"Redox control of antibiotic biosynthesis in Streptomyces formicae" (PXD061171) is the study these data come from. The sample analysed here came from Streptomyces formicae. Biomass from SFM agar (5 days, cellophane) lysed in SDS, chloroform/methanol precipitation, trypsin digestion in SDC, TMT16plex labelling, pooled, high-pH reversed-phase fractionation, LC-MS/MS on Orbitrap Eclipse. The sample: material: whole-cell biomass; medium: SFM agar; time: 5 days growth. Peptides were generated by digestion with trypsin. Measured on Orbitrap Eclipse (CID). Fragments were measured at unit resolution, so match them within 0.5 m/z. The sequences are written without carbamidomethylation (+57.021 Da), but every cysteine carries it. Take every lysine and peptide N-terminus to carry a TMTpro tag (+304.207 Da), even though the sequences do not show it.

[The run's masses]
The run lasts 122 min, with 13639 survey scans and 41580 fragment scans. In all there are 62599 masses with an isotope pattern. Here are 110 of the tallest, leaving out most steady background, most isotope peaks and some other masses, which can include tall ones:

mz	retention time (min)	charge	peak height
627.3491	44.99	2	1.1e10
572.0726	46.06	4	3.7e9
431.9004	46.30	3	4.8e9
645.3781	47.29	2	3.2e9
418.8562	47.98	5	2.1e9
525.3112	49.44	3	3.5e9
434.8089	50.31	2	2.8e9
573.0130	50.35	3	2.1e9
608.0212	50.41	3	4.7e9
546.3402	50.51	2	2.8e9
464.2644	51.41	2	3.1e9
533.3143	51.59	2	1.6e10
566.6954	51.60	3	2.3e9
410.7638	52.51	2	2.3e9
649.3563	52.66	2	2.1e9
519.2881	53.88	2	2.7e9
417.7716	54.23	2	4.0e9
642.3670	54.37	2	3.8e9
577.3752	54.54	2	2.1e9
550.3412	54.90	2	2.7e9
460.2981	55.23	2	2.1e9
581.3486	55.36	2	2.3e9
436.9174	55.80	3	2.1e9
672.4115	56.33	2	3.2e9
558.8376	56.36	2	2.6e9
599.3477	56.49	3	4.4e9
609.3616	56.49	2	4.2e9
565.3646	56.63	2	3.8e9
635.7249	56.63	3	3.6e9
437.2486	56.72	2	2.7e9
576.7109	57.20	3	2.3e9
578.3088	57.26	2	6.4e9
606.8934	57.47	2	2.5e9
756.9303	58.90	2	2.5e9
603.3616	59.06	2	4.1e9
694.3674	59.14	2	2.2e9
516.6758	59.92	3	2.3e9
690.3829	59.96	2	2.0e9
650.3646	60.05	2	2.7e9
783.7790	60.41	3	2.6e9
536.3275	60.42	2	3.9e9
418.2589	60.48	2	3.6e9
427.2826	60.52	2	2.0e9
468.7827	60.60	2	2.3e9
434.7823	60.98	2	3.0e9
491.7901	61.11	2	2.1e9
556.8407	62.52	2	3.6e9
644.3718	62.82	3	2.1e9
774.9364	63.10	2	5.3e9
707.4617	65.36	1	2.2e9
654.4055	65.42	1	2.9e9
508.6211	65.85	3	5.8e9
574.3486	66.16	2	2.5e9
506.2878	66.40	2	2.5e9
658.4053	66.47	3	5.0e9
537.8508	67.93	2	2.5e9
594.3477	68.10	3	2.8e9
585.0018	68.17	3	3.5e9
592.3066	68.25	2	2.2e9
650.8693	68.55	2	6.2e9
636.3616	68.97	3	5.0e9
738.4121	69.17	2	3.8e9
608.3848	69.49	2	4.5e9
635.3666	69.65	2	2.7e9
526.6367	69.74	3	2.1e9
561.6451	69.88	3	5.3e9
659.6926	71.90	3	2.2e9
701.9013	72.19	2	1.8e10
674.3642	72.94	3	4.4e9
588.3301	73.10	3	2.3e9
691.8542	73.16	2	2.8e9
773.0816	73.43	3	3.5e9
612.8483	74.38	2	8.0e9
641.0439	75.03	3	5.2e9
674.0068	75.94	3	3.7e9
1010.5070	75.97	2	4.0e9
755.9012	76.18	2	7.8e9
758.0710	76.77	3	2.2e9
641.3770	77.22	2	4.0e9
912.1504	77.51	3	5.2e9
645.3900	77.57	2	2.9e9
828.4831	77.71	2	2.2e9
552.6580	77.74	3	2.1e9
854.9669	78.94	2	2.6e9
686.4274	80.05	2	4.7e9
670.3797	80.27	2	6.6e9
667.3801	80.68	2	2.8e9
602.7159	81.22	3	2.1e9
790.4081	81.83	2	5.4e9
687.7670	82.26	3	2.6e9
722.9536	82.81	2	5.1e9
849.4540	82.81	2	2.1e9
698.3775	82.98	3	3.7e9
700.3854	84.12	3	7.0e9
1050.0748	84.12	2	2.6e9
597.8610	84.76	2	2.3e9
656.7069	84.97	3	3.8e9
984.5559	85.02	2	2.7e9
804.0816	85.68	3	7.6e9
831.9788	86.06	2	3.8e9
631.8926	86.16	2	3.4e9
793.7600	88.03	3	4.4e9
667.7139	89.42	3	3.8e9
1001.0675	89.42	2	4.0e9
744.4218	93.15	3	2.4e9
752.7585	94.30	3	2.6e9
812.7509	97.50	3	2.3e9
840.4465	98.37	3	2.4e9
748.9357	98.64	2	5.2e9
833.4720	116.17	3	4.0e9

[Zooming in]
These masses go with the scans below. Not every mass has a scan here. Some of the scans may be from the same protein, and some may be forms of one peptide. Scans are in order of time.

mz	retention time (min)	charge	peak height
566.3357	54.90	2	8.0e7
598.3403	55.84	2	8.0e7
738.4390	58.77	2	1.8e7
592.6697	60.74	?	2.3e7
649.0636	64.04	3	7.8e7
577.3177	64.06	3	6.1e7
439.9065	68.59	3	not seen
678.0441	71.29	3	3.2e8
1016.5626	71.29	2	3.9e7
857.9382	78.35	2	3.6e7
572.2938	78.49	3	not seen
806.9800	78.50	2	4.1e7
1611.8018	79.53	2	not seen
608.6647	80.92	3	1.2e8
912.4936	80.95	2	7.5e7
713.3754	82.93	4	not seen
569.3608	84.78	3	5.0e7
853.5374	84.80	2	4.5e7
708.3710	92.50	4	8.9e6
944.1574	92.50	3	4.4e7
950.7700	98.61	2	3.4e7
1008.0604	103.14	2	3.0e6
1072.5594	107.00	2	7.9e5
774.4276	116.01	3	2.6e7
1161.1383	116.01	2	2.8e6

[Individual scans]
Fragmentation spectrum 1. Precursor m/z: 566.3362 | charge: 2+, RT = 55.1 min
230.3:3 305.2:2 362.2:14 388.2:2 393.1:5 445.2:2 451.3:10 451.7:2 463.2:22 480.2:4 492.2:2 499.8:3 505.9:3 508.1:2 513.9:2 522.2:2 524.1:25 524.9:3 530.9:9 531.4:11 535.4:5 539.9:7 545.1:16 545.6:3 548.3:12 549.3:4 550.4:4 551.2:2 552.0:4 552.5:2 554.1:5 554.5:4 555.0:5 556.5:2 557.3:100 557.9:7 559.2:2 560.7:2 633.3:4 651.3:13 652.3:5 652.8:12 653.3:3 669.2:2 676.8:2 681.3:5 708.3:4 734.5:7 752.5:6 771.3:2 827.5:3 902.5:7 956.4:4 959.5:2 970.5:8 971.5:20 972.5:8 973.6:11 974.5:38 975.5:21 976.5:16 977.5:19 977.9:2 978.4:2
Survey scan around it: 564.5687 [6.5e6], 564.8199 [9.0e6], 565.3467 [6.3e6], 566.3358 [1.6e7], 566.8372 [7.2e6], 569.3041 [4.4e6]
Assigned peaks: -
Possible identities: no reliable match

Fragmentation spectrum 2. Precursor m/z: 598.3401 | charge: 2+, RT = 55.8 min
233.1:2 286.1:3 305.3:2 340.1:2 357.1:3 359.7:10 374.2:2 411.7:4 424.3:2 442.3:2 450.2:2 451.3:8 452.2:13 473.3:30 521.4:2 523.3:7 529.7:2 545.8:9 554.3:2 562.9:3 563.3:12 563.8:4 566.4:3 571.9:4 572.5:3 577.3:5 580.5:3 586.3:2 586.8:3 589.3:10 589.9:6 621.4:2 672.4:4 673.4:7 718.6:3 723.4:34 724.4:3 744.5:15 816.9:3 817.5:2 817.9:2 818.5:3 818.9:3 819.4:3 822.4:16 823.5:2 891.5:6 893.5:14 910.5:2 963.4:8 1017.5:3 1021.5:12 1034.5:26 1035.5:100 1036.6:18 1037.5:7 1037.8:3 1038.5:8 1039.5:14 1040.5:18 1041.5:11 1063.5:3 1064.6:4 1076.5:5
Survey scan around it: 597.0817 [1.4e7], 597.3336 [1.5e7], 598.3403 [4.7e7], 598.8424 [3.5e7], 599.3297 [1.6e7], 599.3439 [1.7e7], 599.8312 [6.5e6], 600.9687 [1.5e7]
Assigned peaks:
286.1 → y2-NH3
357.1 → y3-NH3
374.2 → y3
424.3 → a1
452.2 → b1
473.3 → y4
523.3 → b2
566.4 → a3
589.3 → p-H2O++
673.4 → y6
723.4 → b4
724.4 → b4 M+1
744.5 → y7
822.4 → b5
823.5 → b5 M+1
893.5 → b6
1021.5 → b7
Possible identities:
  FAAEVAQR, near certain, 99%
From: Desferrioxamine E biosynthesis protein DesD, Siderophore synthetase superfamily, group C, Siderophore synthetase component, ligase (KY5_2924, A0A291Q8I5)

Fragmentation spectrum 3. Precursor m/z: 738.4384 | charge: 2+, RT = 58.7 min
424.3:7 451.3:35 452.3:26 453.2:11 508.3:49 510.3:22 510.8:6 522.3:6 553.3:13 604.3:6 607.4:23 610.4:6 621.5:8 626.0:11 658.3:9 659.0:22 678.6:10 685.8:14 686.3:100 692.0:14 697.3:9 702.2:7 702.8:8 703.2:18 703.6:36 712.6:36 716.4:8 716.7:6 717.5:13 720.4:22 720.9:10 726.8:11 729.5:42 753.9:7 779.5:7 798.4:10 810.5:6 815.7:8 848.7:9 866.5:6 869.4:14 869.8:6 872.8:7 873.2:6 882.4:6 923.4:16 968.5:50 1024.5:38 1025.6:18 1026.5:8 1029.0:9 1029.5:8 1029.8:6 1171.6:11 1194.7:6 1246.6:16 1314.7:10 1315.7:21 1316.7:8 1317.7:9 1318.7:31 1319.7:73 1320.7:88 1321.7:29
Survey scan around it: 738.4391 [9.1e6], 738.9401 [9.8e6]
Assigned peaks:
424.3 → a1
451.3 → y1
452.3 → b1
453.2 → b1 M+1
508.3 → y2
553.3 → b2
607.4 → y3
610.4 → b3
678.6 → y4
697.3 → b4
729.5 → p-H2O++
779.5 → y5
798.4 → b5
866.5 → y6
869.4 → b6
923.4 → y7
968.5 → b7
1024.5 → y8
1025.6 → b8
1026.5 → b8 M+1
Possible identities:
  FTGSTAVGK, near certain, 99%
From: Aldehyde dehydrogenase family protein (J4032_04805, A0ABY3WK07)

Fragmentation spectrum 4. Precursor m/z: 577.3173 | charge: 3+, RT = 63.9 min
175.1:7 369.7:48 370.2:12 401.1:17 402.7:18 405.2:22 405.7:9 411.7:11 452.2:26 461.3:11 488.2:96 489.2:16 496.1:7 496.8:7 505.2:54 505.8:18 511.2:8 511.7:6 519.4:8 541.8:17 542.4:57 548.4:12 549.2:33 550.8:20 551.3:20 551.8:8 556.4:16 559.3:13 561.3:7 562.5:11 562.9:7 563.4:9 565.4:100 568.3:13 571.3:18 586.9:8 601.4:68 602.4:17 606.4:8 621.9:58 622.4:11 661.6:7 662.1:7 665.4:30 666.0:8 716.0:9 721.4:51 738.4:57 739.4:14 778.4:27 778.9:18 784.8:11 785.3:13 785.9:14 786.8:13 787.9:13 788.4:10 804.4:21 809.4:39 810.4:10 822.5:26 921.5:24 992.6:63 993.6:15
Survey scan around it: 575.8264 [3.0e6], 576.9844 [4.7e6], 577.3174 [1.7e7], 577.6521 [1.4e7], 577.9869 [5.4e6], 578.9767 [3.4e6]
Assigned peaks:
175.1 → y1
369.7 → y6++
401.1 → y3
405.2 → y7++
452.2 → b6-H2O++
461.3 → b6++
488.2 → y4
489.2 → y4 M+1
505.2 → y9++
519.4 → b2
556.4 → b8-H2O++
562.9 → y10++
565.4 → b8++
571.3 → p-H2O+++
601.4 → y5
602.4 → y5 M+1
621.9 → b9++
665.4 → b10++
721.4 → b4
738.4 → y6
739.4 → y6 M+1
778.4 → b12++
804.4 → b5-H2O
809.4 → y7
810.4 → y7 M+1
822.5 → b5
921.5 → b6
992.6 → b7
993.6 → b7 M+1
Possible identities:
  TLSDTVAHLSPER, near certain, 99%
From: Desferrioxamine E biosynthesis protein DesD, Siderophore synthetase superfamily, group C, Siderophore synthetase component, ligase (KY5_2924, A0A291Q8I5)

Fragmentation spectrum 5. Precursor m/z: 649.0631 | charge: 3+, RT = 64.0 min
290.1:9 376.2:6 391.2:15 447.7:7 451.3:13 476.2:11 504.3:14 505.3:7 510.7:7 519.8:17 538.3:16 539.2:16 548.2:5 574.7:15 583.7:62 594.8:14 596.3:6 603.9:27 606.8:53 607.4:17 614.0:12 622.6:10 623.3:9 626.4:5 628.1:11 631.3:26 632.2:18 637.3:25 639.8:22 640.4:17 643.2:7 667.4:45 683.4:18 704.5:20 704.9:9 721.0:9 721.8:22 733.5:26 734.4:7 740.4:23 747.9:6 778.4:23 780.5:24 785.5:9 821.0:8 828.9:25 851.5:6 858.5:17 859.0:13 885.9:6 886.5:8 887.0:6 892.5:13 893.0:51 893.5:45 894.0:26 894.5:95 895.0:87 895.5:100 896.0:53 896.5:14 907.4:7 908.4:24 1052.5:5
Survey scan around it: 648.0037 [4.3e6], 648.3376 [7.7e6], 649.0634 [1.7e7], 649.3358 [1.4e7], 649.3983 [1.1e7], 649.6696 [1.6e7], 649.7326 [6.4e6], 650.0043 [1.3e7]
Assigned peaks:
376.2 → b1
391.2 → y4++
451.3 → y1
538.3 → y2
583.7 → b5++
606.8 → y5++
639.8 → b6++
643.2 → p-H2O+++
667.4 → y3
704.5 → b7++
721.0 → y7++
733.5 → b4
734.4 → b4 M+1
747.9 → b8++
780.5 → y4
785.5 → y8++
Possible identities:
  AEIDKLESK, near certain, 99%
From: SsrA-binding protein (smpB, A0A291Q9N4)

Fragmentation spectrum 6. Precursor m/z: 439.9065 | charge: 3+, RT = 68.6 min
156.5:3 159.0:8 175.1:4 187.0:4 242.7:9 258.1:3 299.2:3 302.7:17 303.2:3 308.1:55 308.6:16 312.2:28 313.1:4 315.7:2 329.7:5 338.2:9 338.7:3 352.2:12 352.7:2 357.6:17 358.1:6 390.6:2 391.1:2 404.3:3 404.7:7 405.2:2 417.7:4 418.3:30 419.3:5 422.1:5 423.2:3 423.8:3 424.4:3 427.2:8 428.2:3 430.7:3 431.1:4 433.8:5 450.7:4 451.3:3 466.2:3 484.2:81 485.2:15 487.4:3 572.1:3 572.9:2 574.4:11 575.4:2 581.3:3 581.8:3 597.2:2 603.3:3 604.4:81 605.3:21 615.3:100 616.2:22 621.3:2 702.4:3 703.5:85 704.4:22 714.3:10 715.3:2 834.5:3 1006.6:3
Assigned peaks:
159.0 → immonium W
175.1 → y1
242.7 → y4++
302.7 → b2++
308.1 → y5++
312.2 → y2
352.2 → b3++
357.6 → y6++
417.7 → b4++
418.3 → b1
419.3 → b1 M+1
427.2 → y3
428.2 → y3 M+1
450.7 → y7++
466.2 → y4-H2O
484.2 → y4
485.2 → y4 M+1
597.2 → y5-H2O
604.4 → b2
605.3 → b2 M+1
615.3 → y5
616.2 → y5 M+1
703.5 → b3
704.4 → b3 M+1
714.3 → y6
715.3 → y6 M+1
834.5 → b4
1006.6 → b6
Possible identities:
  IWVMGDHR, near certain, 99%
From: Signal peptidase I (KY5_5782, A0A291QG76)

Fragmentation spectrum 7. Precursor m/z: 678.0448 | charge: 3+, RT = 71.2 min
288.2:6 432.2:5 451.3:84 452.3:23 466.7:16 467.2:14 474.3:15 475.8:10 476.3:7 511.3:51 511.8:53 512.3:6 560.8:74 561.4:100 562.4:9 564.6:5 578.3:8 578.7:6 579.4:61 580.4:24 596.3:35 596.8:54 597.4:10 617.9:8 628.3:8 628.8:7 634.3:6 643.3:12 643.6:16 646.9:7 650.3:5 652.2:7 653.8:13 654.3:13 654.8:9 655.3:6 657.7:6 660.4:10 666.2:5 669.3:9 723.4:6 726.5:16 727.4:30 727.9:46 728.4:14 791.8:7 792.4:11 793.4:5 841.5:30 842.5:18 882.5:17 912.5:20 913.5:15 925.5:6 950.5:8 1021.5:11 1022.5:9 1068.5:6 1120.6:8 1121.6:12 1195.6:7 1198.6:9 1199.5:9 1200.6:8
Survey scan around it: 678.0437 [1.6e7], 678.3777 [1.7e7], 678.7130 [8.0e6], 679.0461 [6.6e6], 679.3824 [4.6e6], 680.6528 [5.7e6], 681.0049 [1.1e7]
Assigned peaks:
451.3 → y1
452.3 → y1 M+1
466.7 → b7-H2O++
475.8 → b7++
511.8 → b8++
560.8 → b9++
578.3 → b3
579.4 → y2
580.4 → y2 M+1
596.8 → b10++
654.3 → b11++
726.5 → y3
727.4 → b12++
792.4 → b5 or y12++
841.5 → y4
842.5 → y4 M+1
912.5 → y5
913.5 → y5 M+1
950.5 → b7
1021.5 → b8
1022.5 → b8 M+1
1120.6 → b9
Possible identities:
  SGEITSAAVADFQK, near certain, 99%
From: VCBS repeat-containing protein (KY5_8032c, A0A291QMH7)

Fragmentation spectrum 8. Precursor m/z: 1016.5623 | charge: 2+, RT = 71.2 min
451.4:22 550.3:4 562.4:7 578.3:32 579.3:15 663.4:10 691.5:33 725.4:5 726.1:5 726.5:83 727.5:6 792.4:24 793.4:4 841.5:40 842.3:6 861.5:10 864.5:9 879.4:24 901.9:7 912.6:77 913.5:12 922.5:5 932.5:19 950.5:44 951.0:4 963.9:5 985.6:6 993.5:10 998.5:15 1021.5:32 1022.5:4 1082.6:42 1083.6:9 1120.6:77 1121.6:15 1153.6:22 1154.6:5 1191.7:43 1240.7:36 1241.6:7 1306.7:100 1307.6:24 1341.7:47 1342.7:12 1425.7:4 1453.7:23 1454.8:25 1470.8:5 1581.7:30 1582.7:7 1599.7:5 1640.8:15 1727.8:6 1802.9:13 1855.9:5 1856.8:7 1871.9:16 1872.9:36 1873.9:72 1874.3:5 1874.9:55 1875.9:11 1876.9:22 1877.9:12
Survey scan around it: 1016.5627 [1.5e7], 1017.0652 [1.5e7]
The same neutral mass as scan 7, in a different charge state and at about the same time. The peaks in common include scan 7's b7, b8, b9, y1, y2, y3, y4 and y5.
Assigned peaks:
451.4 → y1
550.3 → a3
562.4 → y2-NH3
578.3 → b3
579.3 → y2
663.4 → a4
691.5 → b4
726.5 → y3
727.5 → y3 M+1
792.4 → b5
793.4 → b5 M+1
841.5 → y4
842.3 → y4 M+1
861.5 → b6-H2O
879.4 → b6
912.6 → y5
913.5 → y5 M+1
922.5 → a7
932.5 → b7-H2O
950.5 → b7
993.5 → y6-H2O or a8
1021.5 → b8
1022.5 → b8 M+1
1082.6 → y7
1083.6 → y7 M+1
1120.6 → b9
1121.6 → b9 M+1
1153.6 → y8
1154.6 → y8 M+1
1191.7 → b10
1240.7 → y9
1241.6 → y9 M+1
1306.7 → b11
1307.6 → b11 M+1
1341.7 → y10
1342.7 → y10 M+1
1425.7 → a12
1453.7 → b12
1454.8 → y11
1581.7 → b13
1582.7 → b13 M+1
1640.8 → y13
Possible identities:
  SGEITSAAVADFQK, near certain, 99%
From: VCBS repeat-containing protein (KY5_8032c, A0A291QMH7)

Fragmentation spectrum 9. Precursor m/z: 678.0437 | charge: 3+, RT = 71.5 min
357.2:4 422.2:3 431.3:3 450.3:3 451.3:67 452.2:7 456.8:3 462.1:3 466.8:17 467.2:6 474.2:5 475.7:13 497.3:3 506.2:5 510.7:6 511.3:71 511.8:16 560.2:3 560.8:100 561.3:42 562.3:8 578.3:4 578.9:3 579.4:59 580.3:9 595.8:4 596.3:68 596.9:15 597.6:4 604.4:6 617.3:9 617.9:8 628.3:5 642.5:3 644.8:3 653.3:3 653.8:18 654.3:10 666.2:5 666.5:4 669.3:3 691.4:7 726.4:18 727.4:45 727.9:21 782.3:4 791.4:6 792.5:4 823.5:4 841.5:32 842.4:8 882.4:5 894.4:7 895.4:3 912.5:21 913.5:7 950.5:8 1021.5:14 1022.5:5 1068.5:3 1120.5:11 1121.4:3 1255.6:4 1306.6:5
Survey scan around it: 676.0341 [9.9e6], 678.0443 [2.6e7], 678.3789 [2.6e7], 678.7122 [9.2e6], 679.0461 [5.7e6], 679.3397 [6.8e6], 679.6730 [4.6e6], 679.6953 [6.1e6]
Same neutral mass as scan 8, at another charge and at about the same time. The peaks in common include that scan's b8, b9, b11, y1, y2, y3, y4 and y5.
Assigned peaks:
431.3 → b2-H2O
451.3 → y1
452.2 → y1 M+1
456.8 → y5++
466.8 → b7-H2O++
475.7 → b7++
511.3 → b8++
560.2 → b3-H2O
560.8 → b9++
578.3 → b3
579.4 → y2
580.3 → y2 M+1
596.3 → b10++
644.8 → b11-H2O++
653.8 → b11++
691.4 → b4
726.4 → y3
727.4 → b12++
727.9 → y11++
791.4 → b13++
823.5 → y4-H2O
841.5 → y4
842.4 → y4 M+1
912.5 → y5
913.5 → y5 M+1
950.5 → b7
1021.5 → b8
1022.5 → b8 M+1
1120.5 → b9
1121.4 → b9 M+1
1306.6 → b11
Possible identities:
  SGEITSAAVADFQK, near certain, 99%
From: VCBS repeat-containing protein (KY5_8032c, A0A291QMH7)

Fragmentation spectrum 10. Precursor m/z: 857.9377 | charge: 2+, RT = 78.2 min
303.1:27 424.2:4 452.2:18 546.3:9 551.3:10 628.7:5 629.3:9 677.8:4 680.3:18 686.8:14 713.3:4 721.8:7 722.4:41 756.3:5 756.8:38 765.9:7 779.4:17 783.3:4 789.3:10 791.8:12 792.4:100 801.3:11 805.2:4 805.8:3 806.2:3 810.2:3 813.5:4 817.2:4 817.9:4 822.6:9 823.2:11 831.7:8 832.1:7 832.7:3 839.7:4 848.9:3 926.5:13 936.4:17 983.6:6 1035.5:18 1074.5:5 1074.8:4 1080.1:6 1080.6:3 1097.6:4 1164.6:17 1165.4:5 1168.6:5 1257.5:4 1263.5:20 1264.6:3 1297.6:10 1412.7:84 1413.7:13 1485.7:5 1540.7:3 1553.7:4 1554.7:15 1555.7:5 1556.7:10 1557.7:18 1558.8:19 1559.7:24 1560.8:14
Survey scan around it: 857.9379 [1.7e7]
Assigned peaks:
303.1 → y2
424.2 → a1
452.2 → b1
551.3 → b2
680.3 → b3
779.4 → b4
789.3 → y8
848.9 → p-H2O++
926.5 → b5
936.4 → y9
983.6 → b6
1035.5 → y10
1097.6 → b8
1164.6 → y11
1165.4 → y11 M+1
1168.6 → b9
1263.5 → y12
1264.6 → y12 M+1
1297.6 → b10
1412.7 → b11
1413.7 → b11 M+1
1540.7 → b12
Possible identities:
  FVEVFGGGAEDQR, near certain, 99%
From: Serine phosphatase RsbU, regulator of sigma subunit (KY5_5192, A0A291QEI0)

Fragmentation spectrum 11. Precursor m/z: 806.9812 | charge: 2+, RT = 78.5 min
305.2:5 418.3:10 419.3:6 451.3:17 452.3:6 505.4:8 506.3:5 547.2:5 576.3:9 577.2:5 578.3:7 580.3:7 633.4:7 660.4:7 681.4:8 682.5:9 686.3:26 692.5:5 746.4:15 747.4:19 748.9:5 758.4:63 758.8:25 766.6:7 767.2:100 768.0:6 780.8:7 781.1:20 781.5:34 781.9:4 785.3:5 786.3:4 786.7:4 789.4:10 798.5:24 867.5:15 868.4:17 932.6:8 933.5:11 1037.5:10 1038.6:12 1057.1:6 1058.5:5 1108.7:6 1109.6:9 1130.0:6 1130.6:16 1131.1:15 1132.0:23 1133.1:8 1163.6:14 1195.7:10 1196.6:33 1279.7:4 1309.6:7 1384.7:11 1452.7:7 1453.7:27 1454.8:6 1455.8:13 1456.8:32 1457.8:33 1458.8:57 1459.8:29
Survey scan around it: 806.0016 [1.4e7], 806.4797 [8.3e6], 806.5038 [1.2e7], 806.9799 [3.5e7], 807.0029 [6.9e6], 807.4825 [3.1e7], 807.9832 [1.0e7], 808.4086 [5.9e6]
Assigned peaks:
418.3 → b1
451.3 → y1
452.3 → y1 M+1
505.4 → b2
576.3 → b3
580.3 → y2
633.4 → b4
681.4 → y3
746.4 → b5
867.5 → y4
932.6 → b6
1037.5 → y6
1108.7 → y7
1195.7 → y8
Possible identities:
  LSAGIWTEK, very likely, 90%
From: Aldehyde dehydrogenase family protein (J4032_04805, A0ABY3WK07)

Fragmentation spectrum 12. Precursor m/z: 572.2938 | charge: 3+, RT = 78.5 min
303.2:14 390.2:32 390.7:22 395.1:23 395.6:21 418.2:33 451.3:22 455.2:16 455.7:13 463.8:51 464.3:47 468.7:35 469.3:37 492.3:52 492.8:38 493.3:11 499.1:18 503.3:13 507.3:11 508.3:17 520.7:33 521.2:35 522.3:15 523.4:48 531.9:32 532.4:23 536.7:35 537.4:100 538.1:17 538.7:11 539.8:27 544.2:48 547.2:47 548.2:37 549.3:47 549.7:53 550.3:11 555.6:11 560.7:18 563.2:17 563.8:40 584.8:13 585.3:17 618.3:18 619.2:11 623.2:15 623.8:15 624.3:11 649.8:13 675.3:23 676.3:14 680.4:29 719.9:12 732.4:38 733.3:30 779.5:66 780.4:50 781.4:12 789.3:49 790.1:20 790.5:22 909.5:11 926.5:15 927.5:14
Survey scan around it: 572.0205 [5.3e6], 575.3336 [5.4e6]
The same neutral mass as scan 10, at another charge and at about the same time. The peaks in common include that scan's b3, b4, b5, y2 and y8.
Assigned peaks:
303.2 → y2
395.1 → y8++
418.2 → y3
468.7 → y9++
492.3 → b6++
521.2 → b7++
523.4 → a2
547.2 → y4
549.7 → b8++
585.3 → b9++
618.3 → y5
649.8 → b10++
675.3 → y6
680.4 → b3
732.4 → y7
779.5 → b4
789.3 → y8
926.5 → b5
Possible identities:
  FVEVFGGGAEDQR, near certain, 99%
From: Serine phosphatase RsbU, regulator of sigma subunit (KY5_5192, A0A291QEI0)

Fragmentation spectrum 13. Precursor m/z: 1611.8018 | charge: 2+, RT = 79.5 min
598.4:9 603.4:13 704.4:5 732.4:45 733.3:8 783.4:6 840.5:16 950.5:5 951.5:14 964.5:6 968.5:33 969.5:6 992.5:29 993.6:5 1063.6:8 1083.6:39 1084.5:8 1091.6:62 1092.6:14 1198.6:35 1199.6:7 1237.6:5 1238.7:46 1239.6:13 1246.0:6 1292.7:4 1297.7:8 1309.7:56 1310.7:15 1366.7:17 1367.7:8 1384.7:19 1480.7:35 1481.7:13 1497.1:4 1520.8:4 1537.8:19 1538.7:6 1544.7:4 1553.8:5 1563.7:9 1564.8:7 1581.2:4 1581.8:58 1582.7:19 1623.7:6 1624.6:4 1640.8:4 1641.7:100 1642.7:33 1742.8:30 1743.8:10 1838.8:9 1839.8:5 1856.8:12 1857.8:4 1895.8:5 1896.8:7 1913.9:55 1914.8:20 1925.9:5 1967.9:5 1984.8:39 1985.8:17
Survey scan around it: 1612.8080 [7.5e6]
Assigned peaks:
598.4 → y2
603.4 → b3
704.4 → a4
732.4 → b4
733.3 → b4 M+1
783.4 → y4
840.5 → y5
950.5 → y6-H2O
951.5 → y6-NH3
964.5 → a6
968.5 → y6
969.5 → y6 M+1
992.5 → b6
993.6 → b6 M+1
1063.6 → a7
1083.6 → y7
1084.5 → y7 M+1
1091.6 → b7
1092.6 → b7 M+1
1198.6 → y8
1199.6 → y8 M+1
1238.7 → b8
1239.6 → b8 M+1
1246.0 → y20++
1292.7 → b9-NH3
1297.7 → y9
1309.7 → b9
1310.7 → b9 M+1
1366.7 → b10 or y10-H2O
1384.7 → y10
1480.7 → b11
1481.7 → b11 M+1
1544.7 → y11
1553.8 → a12
1563.7 → b12-H2O
1581.8 → b12
1582.7 → b12 M+1
1623.7 → y12-H2O
1641.7 → y12
1642.7 → y12 M+1
1742.8 → y13
1743.8 → y13 M+1
1838.8 → b14 or y14-H2O
1856.8 → y14
1857.8 → y14 M+1
1895.8 → y15-H2O
1896.8 → y15-NH3
1913.9 → y15
1914.8 → y15 M+1
1925.9 → b15
1967.9 → y16-NH3
1984.8 → y16
1985.8 → y16 M+1
Possible identities:
  ALNEPYVFAGNTPCSVDDQGGQFK, near certain, 99%
From: Signal peptidase I (KY5_5782, A0A291QG76)

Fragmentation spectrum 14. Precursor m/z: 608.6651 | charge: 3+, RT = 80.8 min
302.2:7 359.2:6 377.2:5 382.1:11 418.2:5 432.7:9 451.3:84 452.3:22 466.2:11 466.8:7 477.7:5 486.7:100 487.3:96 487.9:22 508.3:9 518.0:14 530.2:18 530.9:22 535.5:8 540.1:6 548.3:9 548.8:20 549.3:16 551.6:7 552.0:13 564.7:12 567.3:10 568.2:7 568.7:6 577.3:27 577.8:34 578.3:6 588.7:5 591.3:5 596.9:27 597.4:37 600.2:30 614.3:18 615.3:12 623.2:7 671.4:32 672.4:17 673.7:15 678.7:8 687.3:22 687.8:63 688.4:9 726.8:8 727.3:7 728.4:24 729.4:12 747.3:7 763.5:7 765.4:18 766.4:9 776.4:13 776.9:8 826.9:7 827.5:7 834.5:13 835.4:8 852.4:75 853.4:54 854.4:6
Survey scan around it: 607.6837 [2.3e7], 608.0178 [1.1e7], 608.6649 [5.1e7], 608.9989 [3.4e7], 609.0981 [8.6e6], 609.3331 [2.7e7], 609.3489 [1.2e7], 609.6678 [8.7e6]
Assigned peaks:
451.3 → y1
486.7 → y6++
530.2 → y7++
548.8 → b7++
567.3 → b2
577.8 → b8++
596.9 → b9-H2O++
614.3 → y2
671.4 → y3
672.4 → y3 M+1
687.8 → b10++
728.4 → y4
729.4 → y4 M+1
747.3 → b4-H2O
765.4 → b4
766.4 → b4 M+1
852.4 → b5
Possible identities:
  FDPTSPFGGYK, near certain, 99%
From: Aldehyde dehydrogenase family protein (J4032_04805, A0ABY3WK07)

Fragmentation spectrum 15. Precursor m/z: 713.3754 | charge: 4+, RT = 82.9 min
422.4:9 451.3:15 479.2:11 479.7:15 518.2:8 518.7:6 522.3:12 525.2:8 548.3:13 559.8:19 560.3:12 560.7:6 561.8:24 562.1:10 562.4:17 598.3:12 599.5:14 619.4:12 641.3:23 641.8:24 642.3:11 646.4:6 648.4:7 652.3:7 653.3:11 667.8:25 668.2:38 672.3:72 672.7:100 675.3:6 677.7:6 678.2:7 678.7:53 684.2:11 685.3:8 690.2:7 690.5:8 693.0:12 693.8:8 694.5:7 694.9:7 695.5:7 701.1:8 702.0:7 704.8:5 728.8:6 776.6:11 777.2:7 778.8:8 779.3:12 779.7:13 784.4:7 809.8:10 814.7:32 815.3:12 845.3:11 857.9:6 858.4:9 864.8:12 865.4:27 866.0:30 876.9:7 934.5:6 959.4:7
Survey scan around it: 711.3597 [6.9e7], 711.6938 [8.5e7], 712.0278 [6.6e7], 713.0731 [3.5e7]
Assigned peaks:
598.3 → y2
675.3 → b4
695.5 → y3-H2O
776.6 → y11++
778.8 → b11++
784.4 → y4
814.7 → b12++
857.9 → y12++
934.5 → b6
Possible identities:
  AVAECVTTYQEATPQLADKF, likely, 65%
  something unlisted, long shot, 35%
From: Desferrioxamine E biosynthesis protein DesD, Siderophore synthetase superfamily, group C, Siderophore synthetase component, ligase (KY5_2924, A0A291Q8I5), if the peptide is right

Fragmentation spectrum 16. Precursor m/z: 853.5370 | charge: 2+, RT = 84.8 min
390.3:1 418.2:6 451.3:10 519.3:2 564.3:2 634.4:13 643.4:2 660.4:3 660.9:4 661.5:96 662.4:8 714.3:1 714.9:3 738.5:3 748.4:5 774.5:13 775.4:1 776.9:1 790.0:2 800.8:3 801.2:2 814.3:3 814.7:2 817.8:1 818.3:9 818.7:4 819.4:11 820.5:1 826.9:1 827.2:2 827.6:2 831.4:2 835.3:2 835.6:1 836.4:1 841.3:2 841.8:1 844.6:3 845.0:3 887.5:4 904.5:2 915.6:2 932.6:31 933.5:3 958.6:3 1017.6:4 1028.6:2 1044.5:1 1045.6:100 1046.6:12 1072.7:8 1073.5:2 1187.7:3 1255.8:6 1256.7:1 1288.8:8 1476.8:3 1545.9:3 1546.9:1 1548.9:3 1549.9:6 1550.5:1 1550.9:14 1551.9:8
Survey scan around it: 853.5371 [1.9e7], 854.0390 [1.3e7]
Assigned peaks:
390.3 → a1
418.2 → b1
451.3 → y1
519.3 → b2
634.4 → b3
643.4 → y3-H2O
661.5 → y3
662.4 → y3 M+1
748.4 → b4
774.5 → y4
775.4 → y4 M+1
819.4 → b5
820.5 → b5 M+1
844.6 → p-H2O++
887.5 → y5
915.6 → b6-NH3
932.6 → b6
933.5 → b6 M+1
958.6 → y6
1017.6 → a7
1028.6 → b7-NH3
1045.6 → b7
1046.6 → b7 M+1
1072.7 → y7
1073.5 → y7 M+1
1187.7 → y8
1255.8 → b9
1256.7 → b9 M+1
1288.8 → y9
Possible identities:
  ITDNALIPLK, near certain, 99%
From: Succinate dehydrogenase/fumarate reductase iron-sulfur subunit (J4032_05840, A0ABY3WEW5)

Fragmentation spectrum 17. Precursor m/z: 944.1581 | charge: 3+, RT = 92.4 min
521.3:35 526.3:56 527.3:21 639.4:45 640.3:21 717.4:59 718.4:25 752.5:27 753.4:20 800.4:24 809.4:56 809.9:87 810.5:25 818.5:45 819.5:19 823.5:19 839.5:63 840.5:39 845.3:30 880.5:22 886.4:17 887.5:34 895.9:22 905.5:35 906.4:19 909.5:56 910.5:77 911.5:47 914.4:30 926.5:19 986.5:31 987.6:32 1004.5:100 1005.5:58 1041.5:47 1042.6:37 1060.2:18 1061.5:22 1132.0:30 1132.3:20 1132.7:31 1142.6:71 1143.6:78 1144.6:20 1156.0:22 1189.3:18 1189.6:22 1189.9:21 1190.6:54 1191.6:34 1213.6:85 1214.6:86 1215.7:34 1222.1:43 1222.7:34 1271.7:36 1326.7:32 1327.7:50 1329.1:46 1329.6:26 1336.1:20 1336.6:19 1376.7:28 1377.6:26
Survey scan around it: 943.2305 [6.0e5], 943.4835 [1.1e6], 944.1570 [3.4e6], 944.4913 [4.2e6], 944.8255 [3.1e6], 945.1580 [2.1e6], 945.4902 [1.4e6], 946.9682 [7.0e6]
Assigned peaks:
521.3 → b2
526.3 → y4
527.3 → y4 M+1
639.4 → y5
640.3 → y5 M+1
717.4 → b4
718.4 → b4 M+1
752.5 → y6
800.4 → b5-H2O or b13-H2O++
809.9 → b13++
818.5 → b5
819.5 → b5 M+1
839.5 → y7
840.5 → y7 M+1
845.3 → b14++
887.5 → b6-H2O
895.9 → b15++
905.5 → b6
906.4 → b6 M+1
910.5 → y8
911.5 → y8 M+1
914.4 → y17++
986.5 → b7-H2O
1004.5 → b7
1005.5 → b7 M+1
1041.5 → y9
1042.6 → y9 M+1
1061.5 → b8
1142.6 → y10
1156.0 → y22++
1190.6 → b9
1191.6 → b9 M+1
1213.6 → y11
1271.7 → b22++
1326.7 → y12
1329.1 → b23++
1376.7 → b11
1377.6 → b11 M+1
Possible identities:
  ESPVTSVGEGEQLATMASLLHVDR, near certain, 99%
From: Desferrioxamine E biosynthesis protein DesD, Siderophore synthetase superfamily, group C, Siderophore synthetase component, ligase (KY5_2924, A0A291Q8I5)

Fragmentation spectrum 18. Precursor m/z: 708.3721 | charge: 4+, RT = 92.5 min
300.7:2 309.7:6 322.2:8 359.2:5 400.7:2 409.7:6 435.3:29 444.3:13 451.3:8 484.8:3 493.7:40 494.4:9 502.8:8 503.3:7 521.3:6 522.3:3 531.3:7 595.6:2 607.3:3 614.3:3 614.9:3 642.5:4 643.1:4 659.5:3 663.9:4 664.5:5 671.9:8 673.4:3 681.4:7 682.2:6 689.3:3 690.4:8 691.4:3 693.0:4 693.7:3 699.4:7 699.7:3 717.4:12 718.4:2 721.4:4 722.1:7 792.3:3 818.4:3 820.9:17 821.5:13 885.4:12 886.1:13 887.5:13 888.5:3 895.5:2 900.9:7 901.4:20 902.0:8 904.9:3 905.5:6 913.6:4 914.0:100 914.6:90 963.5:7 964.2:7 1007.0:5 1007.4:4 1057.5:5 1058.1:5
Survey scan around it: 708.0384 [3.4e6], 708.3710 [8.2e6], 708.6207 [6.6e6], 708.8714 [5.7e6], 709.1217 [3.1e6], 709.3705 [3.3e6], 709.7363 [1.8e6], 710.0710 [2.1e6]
Same neutral mass as scan 17, at another charge and at about the same time. Shared peaks include that scan's b4, b5, b6 and y17++.
Assigned peaks:
502.8 → b7++
663.9 → y12++
717.4 → b4
718.4 → b4 M+1
818.4 → b5
820.9 → y15++
885.4 → y16++
887.5 → b6-H2O
888.5 → b6-H2O M+1
905.5 → b6
914.0 → y17++
963.5 → y18++
1007.0 → y19++
1057.5 → y20++
Possible identities:
  ESPVTSVGEGEQLATMASLLHVDR, very likely, 90%
From: Desferrioxamine E biosynthesis protein DesD, Siderophore synthetase superfamily, group C, Siderophore synthetase component, ligase (KY5_2924, A0A291Q8I5)

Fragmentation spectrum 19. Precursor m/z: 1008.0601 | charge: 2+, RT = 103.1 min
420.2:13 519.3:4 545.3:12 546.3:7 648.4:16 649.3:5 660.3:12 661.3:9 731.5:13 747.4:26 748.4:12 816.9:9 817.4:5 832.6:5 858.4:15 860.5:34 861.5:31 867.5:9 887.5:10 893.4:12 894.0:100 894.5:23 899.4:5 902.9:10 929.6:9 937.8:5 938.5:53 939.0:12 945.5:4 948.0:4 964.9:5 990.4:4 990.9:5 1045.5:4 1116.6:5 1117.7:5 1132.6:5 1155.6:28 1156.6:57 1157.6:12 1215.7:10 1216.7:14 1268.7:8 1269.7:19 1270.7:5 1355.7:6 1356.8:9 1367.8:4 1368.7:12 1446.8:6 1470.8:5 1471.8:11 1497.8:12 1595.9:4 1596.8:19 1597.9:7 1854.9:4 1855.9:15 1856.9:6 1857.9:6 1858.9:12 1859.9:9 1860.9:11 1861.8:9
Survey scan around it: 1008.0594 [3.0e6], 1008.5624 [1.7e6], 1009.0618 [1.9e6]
Assigned peaks:
420.2 → b1
519.3 → b2
545.3 → y4
648.4 → b3
649.3 → b3 M+1
660.3 → y5
747.4 → b4
748.4 → b4 M+1
832.6 → a5
860.5 → b5
929.6 → a6
945.5 → y8
1155.6 → y10
1268.7 → y11
1355.7 → b10
1367.8 → y12
1470.8 → b11
1595.9 → y14
Possible identities:
  DVEVIPLAVDDLWAR, near certain, 99%
From: Agmatine deiminase (KY5_6821c, A0A291QJE0)

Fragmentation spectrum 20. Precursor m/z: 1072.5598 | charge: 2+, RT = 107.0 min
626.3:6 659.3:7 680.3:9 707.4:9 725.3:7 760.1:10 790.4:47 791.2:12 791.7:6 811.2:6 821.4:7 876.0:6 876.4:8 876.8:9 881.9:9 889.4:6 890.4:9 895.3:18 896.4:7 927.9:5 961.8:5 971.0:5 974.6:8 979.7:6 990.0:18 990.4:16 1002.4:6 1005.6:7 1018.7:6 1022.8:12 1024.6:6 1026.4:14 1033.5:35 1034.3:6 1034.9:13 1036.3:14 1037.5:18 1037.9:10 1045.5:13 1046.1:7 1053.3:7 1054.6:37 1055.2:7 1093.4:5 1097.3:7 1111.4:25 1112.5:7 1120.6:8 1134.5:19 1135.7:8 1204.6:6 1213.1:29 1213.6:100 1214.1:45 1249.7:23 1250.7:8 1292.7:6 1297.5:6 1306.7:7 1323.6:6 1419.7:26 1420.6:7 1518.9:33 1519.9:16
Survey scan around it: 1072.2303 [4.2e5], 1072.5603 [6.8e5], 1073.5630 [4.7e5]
Assigned peaks:
626.3 → y5
707.4 → b4
725.3 → y6
821.4 → b5
895.3 → y8
896.4 → y8 M+1
1005.6 → a7
1033.5 → b7
1093.4 → y10-H2O
1111.4 → y10
1112.5 → y10 M+1
1120.6 → b8
1249.7 → b9
1250.7 → b9 M+1
1306.7 → b10
1323.6 → y12
1419.7 → b11
1518.9 → b12
1519.9 → b12 M+1
Possible identities:
  FLAANLVSEGLVDEDTF, near certain, 99%
From: Desferrioxamine E biosynthesis protein DesD, Siderophore synthetase superfamily, group C, Siderophore synthetase component, ligase (KY5_2924, A0A291Q8I5)

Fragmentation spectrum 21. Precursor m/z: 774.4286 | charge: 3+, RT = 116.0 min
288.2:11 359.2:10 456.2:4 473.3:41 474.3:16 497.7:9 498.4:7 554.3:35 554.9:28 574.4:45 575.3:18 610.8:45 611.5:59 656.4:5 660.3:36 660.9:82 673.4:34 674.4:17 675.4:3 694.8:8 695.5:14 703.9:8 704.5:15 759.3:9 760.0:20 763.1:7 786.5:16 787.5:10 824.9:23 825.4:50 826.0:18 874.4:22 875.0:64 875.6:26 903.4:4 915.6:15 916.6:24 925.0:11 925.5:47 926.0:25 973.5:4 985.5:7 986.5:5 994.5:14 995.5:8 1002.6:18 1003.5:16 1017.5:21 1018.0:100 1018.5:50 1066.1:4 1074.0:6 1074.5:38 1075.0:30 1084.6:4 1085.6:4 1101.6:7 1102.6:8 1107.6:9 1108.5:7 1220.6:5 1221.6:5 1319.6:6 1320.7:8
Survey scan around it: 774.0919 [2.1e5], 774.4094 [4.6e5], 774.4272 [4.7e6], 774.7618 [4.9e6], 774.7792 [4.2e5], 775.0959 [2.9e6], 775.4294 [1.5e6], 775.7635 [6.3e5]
Assigned peaks:
288.2 → y2
359.2 → y3
456.2 → y4-NH3
473.3 → y4
474.3 → y4 M+1
497.7 → b6++
554.3 → b7++
574.4 → y5
575.3 → y5 M+1
656.4 → y6-NH3
660.3 → b9++
673.4 → y6
674.4 → y6 M+1
703.9 → b10++
759.3 → b11-H2O++
786.5 → y7
787.5 → y7 M+1
825.4 → b12++
875.0 → b13++
915.6 → y8
925.5 → b14++
985.5 → y9-NH3
986.5 → y9-NH3 M+1
994.5 → b6
995.5 → b6 M+1
1002.6 → y9
1018.0 → b16++
1074.5 → b17++
1084.6 → y10-NH3
1101.6 → y10
1107.6 → b7
1108.5 → b7 M+1
1220.6 → b8
1221.6 → b8 M+1
1319.6 → b9
Possible identities:
  LCDTAELLVSELVTNALR, very likely, 90%
From: Serine phosphatase RsbU, regulator of sigma subunit (KY5_5192, A0A291QEI0)

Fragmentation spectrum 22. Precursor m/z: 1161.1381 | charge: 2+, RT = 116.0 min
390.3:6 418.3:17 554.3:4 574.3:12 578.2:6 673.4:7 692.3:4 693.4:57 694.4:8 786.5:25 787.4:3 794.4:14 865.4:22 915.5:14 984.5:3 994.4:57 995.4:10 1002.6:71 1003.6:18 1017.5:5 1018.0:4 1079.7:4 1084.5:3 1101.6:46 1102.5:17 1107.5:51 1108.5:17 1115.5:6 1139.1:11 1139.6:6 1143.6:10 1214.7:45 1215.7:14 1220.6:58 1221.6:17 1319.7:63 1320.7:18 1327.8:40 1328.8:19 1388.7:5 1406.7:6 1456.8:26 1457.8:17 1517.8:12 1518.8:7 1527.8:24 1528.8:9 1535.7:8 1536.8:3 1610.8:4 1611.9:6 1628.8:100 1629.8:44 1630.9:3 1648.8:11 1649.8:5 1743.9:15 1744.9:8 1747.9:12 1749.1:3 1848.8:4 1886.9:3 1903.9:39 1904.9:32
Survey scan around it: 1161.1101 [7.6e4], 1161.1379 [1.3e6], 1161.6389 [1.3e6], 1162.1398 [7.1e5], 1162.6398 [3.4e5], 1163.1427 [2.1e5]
Same neutral mass as scan 21, at another charge and at about the same time. Recurring here: that scan's b8, b9, y5, y6, y7, y8, y9 and y10.
Assigned peaks:
390.3 → a1
418.3 → b1
574.3 → y5
578.2 → b2
673.4 → y6
693.4 → b3
694.4 → b3 M+1
786.5 → y7
787.4 → y7 M+1
794.4 → b4
865.4 → b5
915.5 → y8
984.5 → y9-H2O
994.4 → b6
995.4 → b6 M+1
1002.6 → y9
1003.6 → y9 M+1
1079.7 → a7
1084.5 → y10-NH3
1101.6 → y10
1102.5 → y10 M+1
1107.5 → b7
1108.5 → b7 M+1
1214.7 → y11
1215.7 → y11 M+1
1220.6 → b8
1221.6 → b8 M+1
1319.7 → b9
1320.7 → b9 M+1
1327.8 → y12
1328.8 → y12 M+1
1388.7 → b10-H2O
1406.7 → b10
1456.8 → y13
1457.8 → y13 M+1
1517.8 → b11-H2O
1527.8 → y14
1528.8 → y14 M+1
1535.7 → b11
1536.8 → b11 M+1
1610.8 → y15-H2O
1611.9 → y15-NH3
1628.8 → y15
1629.8 → y15 M+1
1648.8 → b12
1649.8 → b12 M+1
1743.9 → y16
1744.9 → y16 M+1
1747.9 → b13
1848.8 → b14
1886.9 → y17-NH3
1903.9 → y17
1904.9 → y17 M+1
Possible identities:
  LCDTAELLVSELVTNALR, near certain, 99%
From: Serine phosphatase RsbU, regulator of sigma subunit (KY5_5192, A0A291QEI0)

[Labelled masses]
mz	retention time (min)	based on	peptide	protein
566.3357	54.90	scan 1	unknown	-
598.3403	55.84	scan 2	FAAEVAQR	Desferrioxamine E biosynthesis protein DesD, Siderophore synthetase superfamily, group C, Siderophore synthetase component, ligase (A0A291Q8I5)
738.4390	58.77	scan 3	FTGSTAVGK	Aldehyde dehydrogenase family protein (A0ABY3WK07)
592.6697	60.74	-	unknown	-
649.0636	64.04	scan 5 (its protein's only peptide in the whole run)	AEIDKLESK	smpB (rests on one peptide)
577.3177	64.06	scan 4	TLSDTVAHLSPER	Desferrioxamine E biosynthesis protein DesD, Siderophore synthetase superfamily, group C, Siderophore synthetase component, ligase (A0A291Q8I5)
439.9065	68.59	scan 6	IWVMGDHR	Signal peptidase I (A0A291QG76)
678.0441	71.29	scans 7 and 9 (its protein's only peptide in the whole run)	SGEITSAAVADFQK	VCBS repeat-containing protein (A0A291QMH7) (rests on one peptide)
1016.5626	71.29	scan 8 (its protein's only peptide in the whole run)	SGEITSAAVADFQK	VCBS repeat-containing protein (A0A291QMH7) (rests on one peptide)
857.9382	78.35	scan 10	FVEVFGGGAEDQR	Serine phosphatase RsbU, regulator of sigma subunit (A0A291QEI0)
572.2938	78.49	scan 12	FVEVFGGGAEDQR	Serine phosphatase RsbU, regulator of sigma subunit (A0A291QEI0)
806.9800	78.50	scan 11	LSAGIWTEK	Aldehyde dehydrogenase family protein (A0ABY3WK07)
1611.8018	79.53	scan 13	ALNEPYVFAGNTPCSVDDQGGQFK	Signal peptidase I (A0A291QG76)
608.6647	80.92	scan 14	FDPTSPFGGYK	Aldehyde dehydrogenase family protein (A0ABY3WK07)
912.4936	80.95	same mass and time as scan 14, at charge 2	FDPTSPFGGYK	Aldehyde dehydrogenase family protein (A0ABY3WK07)
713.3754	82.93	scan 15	AVAECVTTYQEATPQLADKF (uncertain)	Desferrioxamine E biosynthesis protein DesD, Siderophore synthetase superfamily, group C, Siderophore synthetase component, ligase (A0A291Q8I5), if the peptide is right
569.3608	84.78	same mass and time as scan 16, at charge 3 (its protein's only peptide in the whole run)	ITDNALIPLK	Succinate dehydrogenase/fumarate reductase iron-sulfur subunit (A0ABY3WEW5) (rests on one peptide)
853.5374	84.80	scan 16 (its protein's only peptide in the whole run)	ITDNALIPLK	Succinate dehydrogenase/fumarate reductase iron-sulfur subunit (A0ABY3WEW5) (rests on one peptide)
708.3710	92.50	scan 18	ESPVTSVGEGEQLATMASLLHVDR	Desferrioxamine E biosynthesis protein DesD, Siderophore synthetase superfamily, group C, Siderophore synthetase component, ligase (A0A291Q8I5)
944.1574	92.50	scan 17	ESPVTSVGEGEQLATMASLLHVDR	Desferrioxamine E biosynthesis protein DesD, Siderophore synthetase superfamily, group C, Siderophore synthetase component, ligase (A0A291Q8I5)
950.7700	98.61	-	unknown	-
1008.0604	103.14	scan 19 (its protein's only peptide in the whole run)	DVEVIPLAVDDLWAR	Agmatine deiminase (A0A291QJE0) (rests on one peptide)
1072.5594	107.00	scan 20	FLAANLVSEGLVDEDTF	Desferrioxamine E biosynthesis protein DesD, Siderophore synthetase superfamily, group C, Siderophore synthetase component, ligase (A0A291Q8I5)
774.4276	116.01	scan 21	LCDTAELLVSELVTNALR	Serine phosphatase RsbU, regulator of sigma subunit (A0A291QEI0)
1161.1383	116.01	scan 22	LCDTAELLVSELVTNALR	Serine phosphatase RsbU, regulator of sigma subunit (A0A291QEI0)

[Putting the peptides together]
- Scans 2, 4, 17, 18 and 20: 4 peptides of Desferrioxamine E biosynthesis protein DesD, Siderophore synthetase superfamily, group C, Siderophore synthetase component, ligase (KY5_2924, A0A291Q8I5). These scans cover residues 2-14, 249-256, 369-392 and 503-519 of its 588 residues. Scan 15 may belong here too.
- Scans 3, 11 and 14: 3 peptides of Aldehyde dehydrogenase family protein (J4032_04805, A0ABY3WK07). These scans cover residues 237-245, 420-428 and 452-462 of its 481 residues.
- Scans 6 and 13: 2 peptides of Signal peptidase I (KY5_5782, A0A291QG76). These scans cover residues 94-117 and 125-132 of its 227 residues.
- Scans 10, 12, 21 and 22: 2 peptides of Serine phosphatase RsbU, regulator of sigma subunit (KY5_5192, A0A291QEI0). These scans cover residues 208-220 and 780-797 of its 885 residues.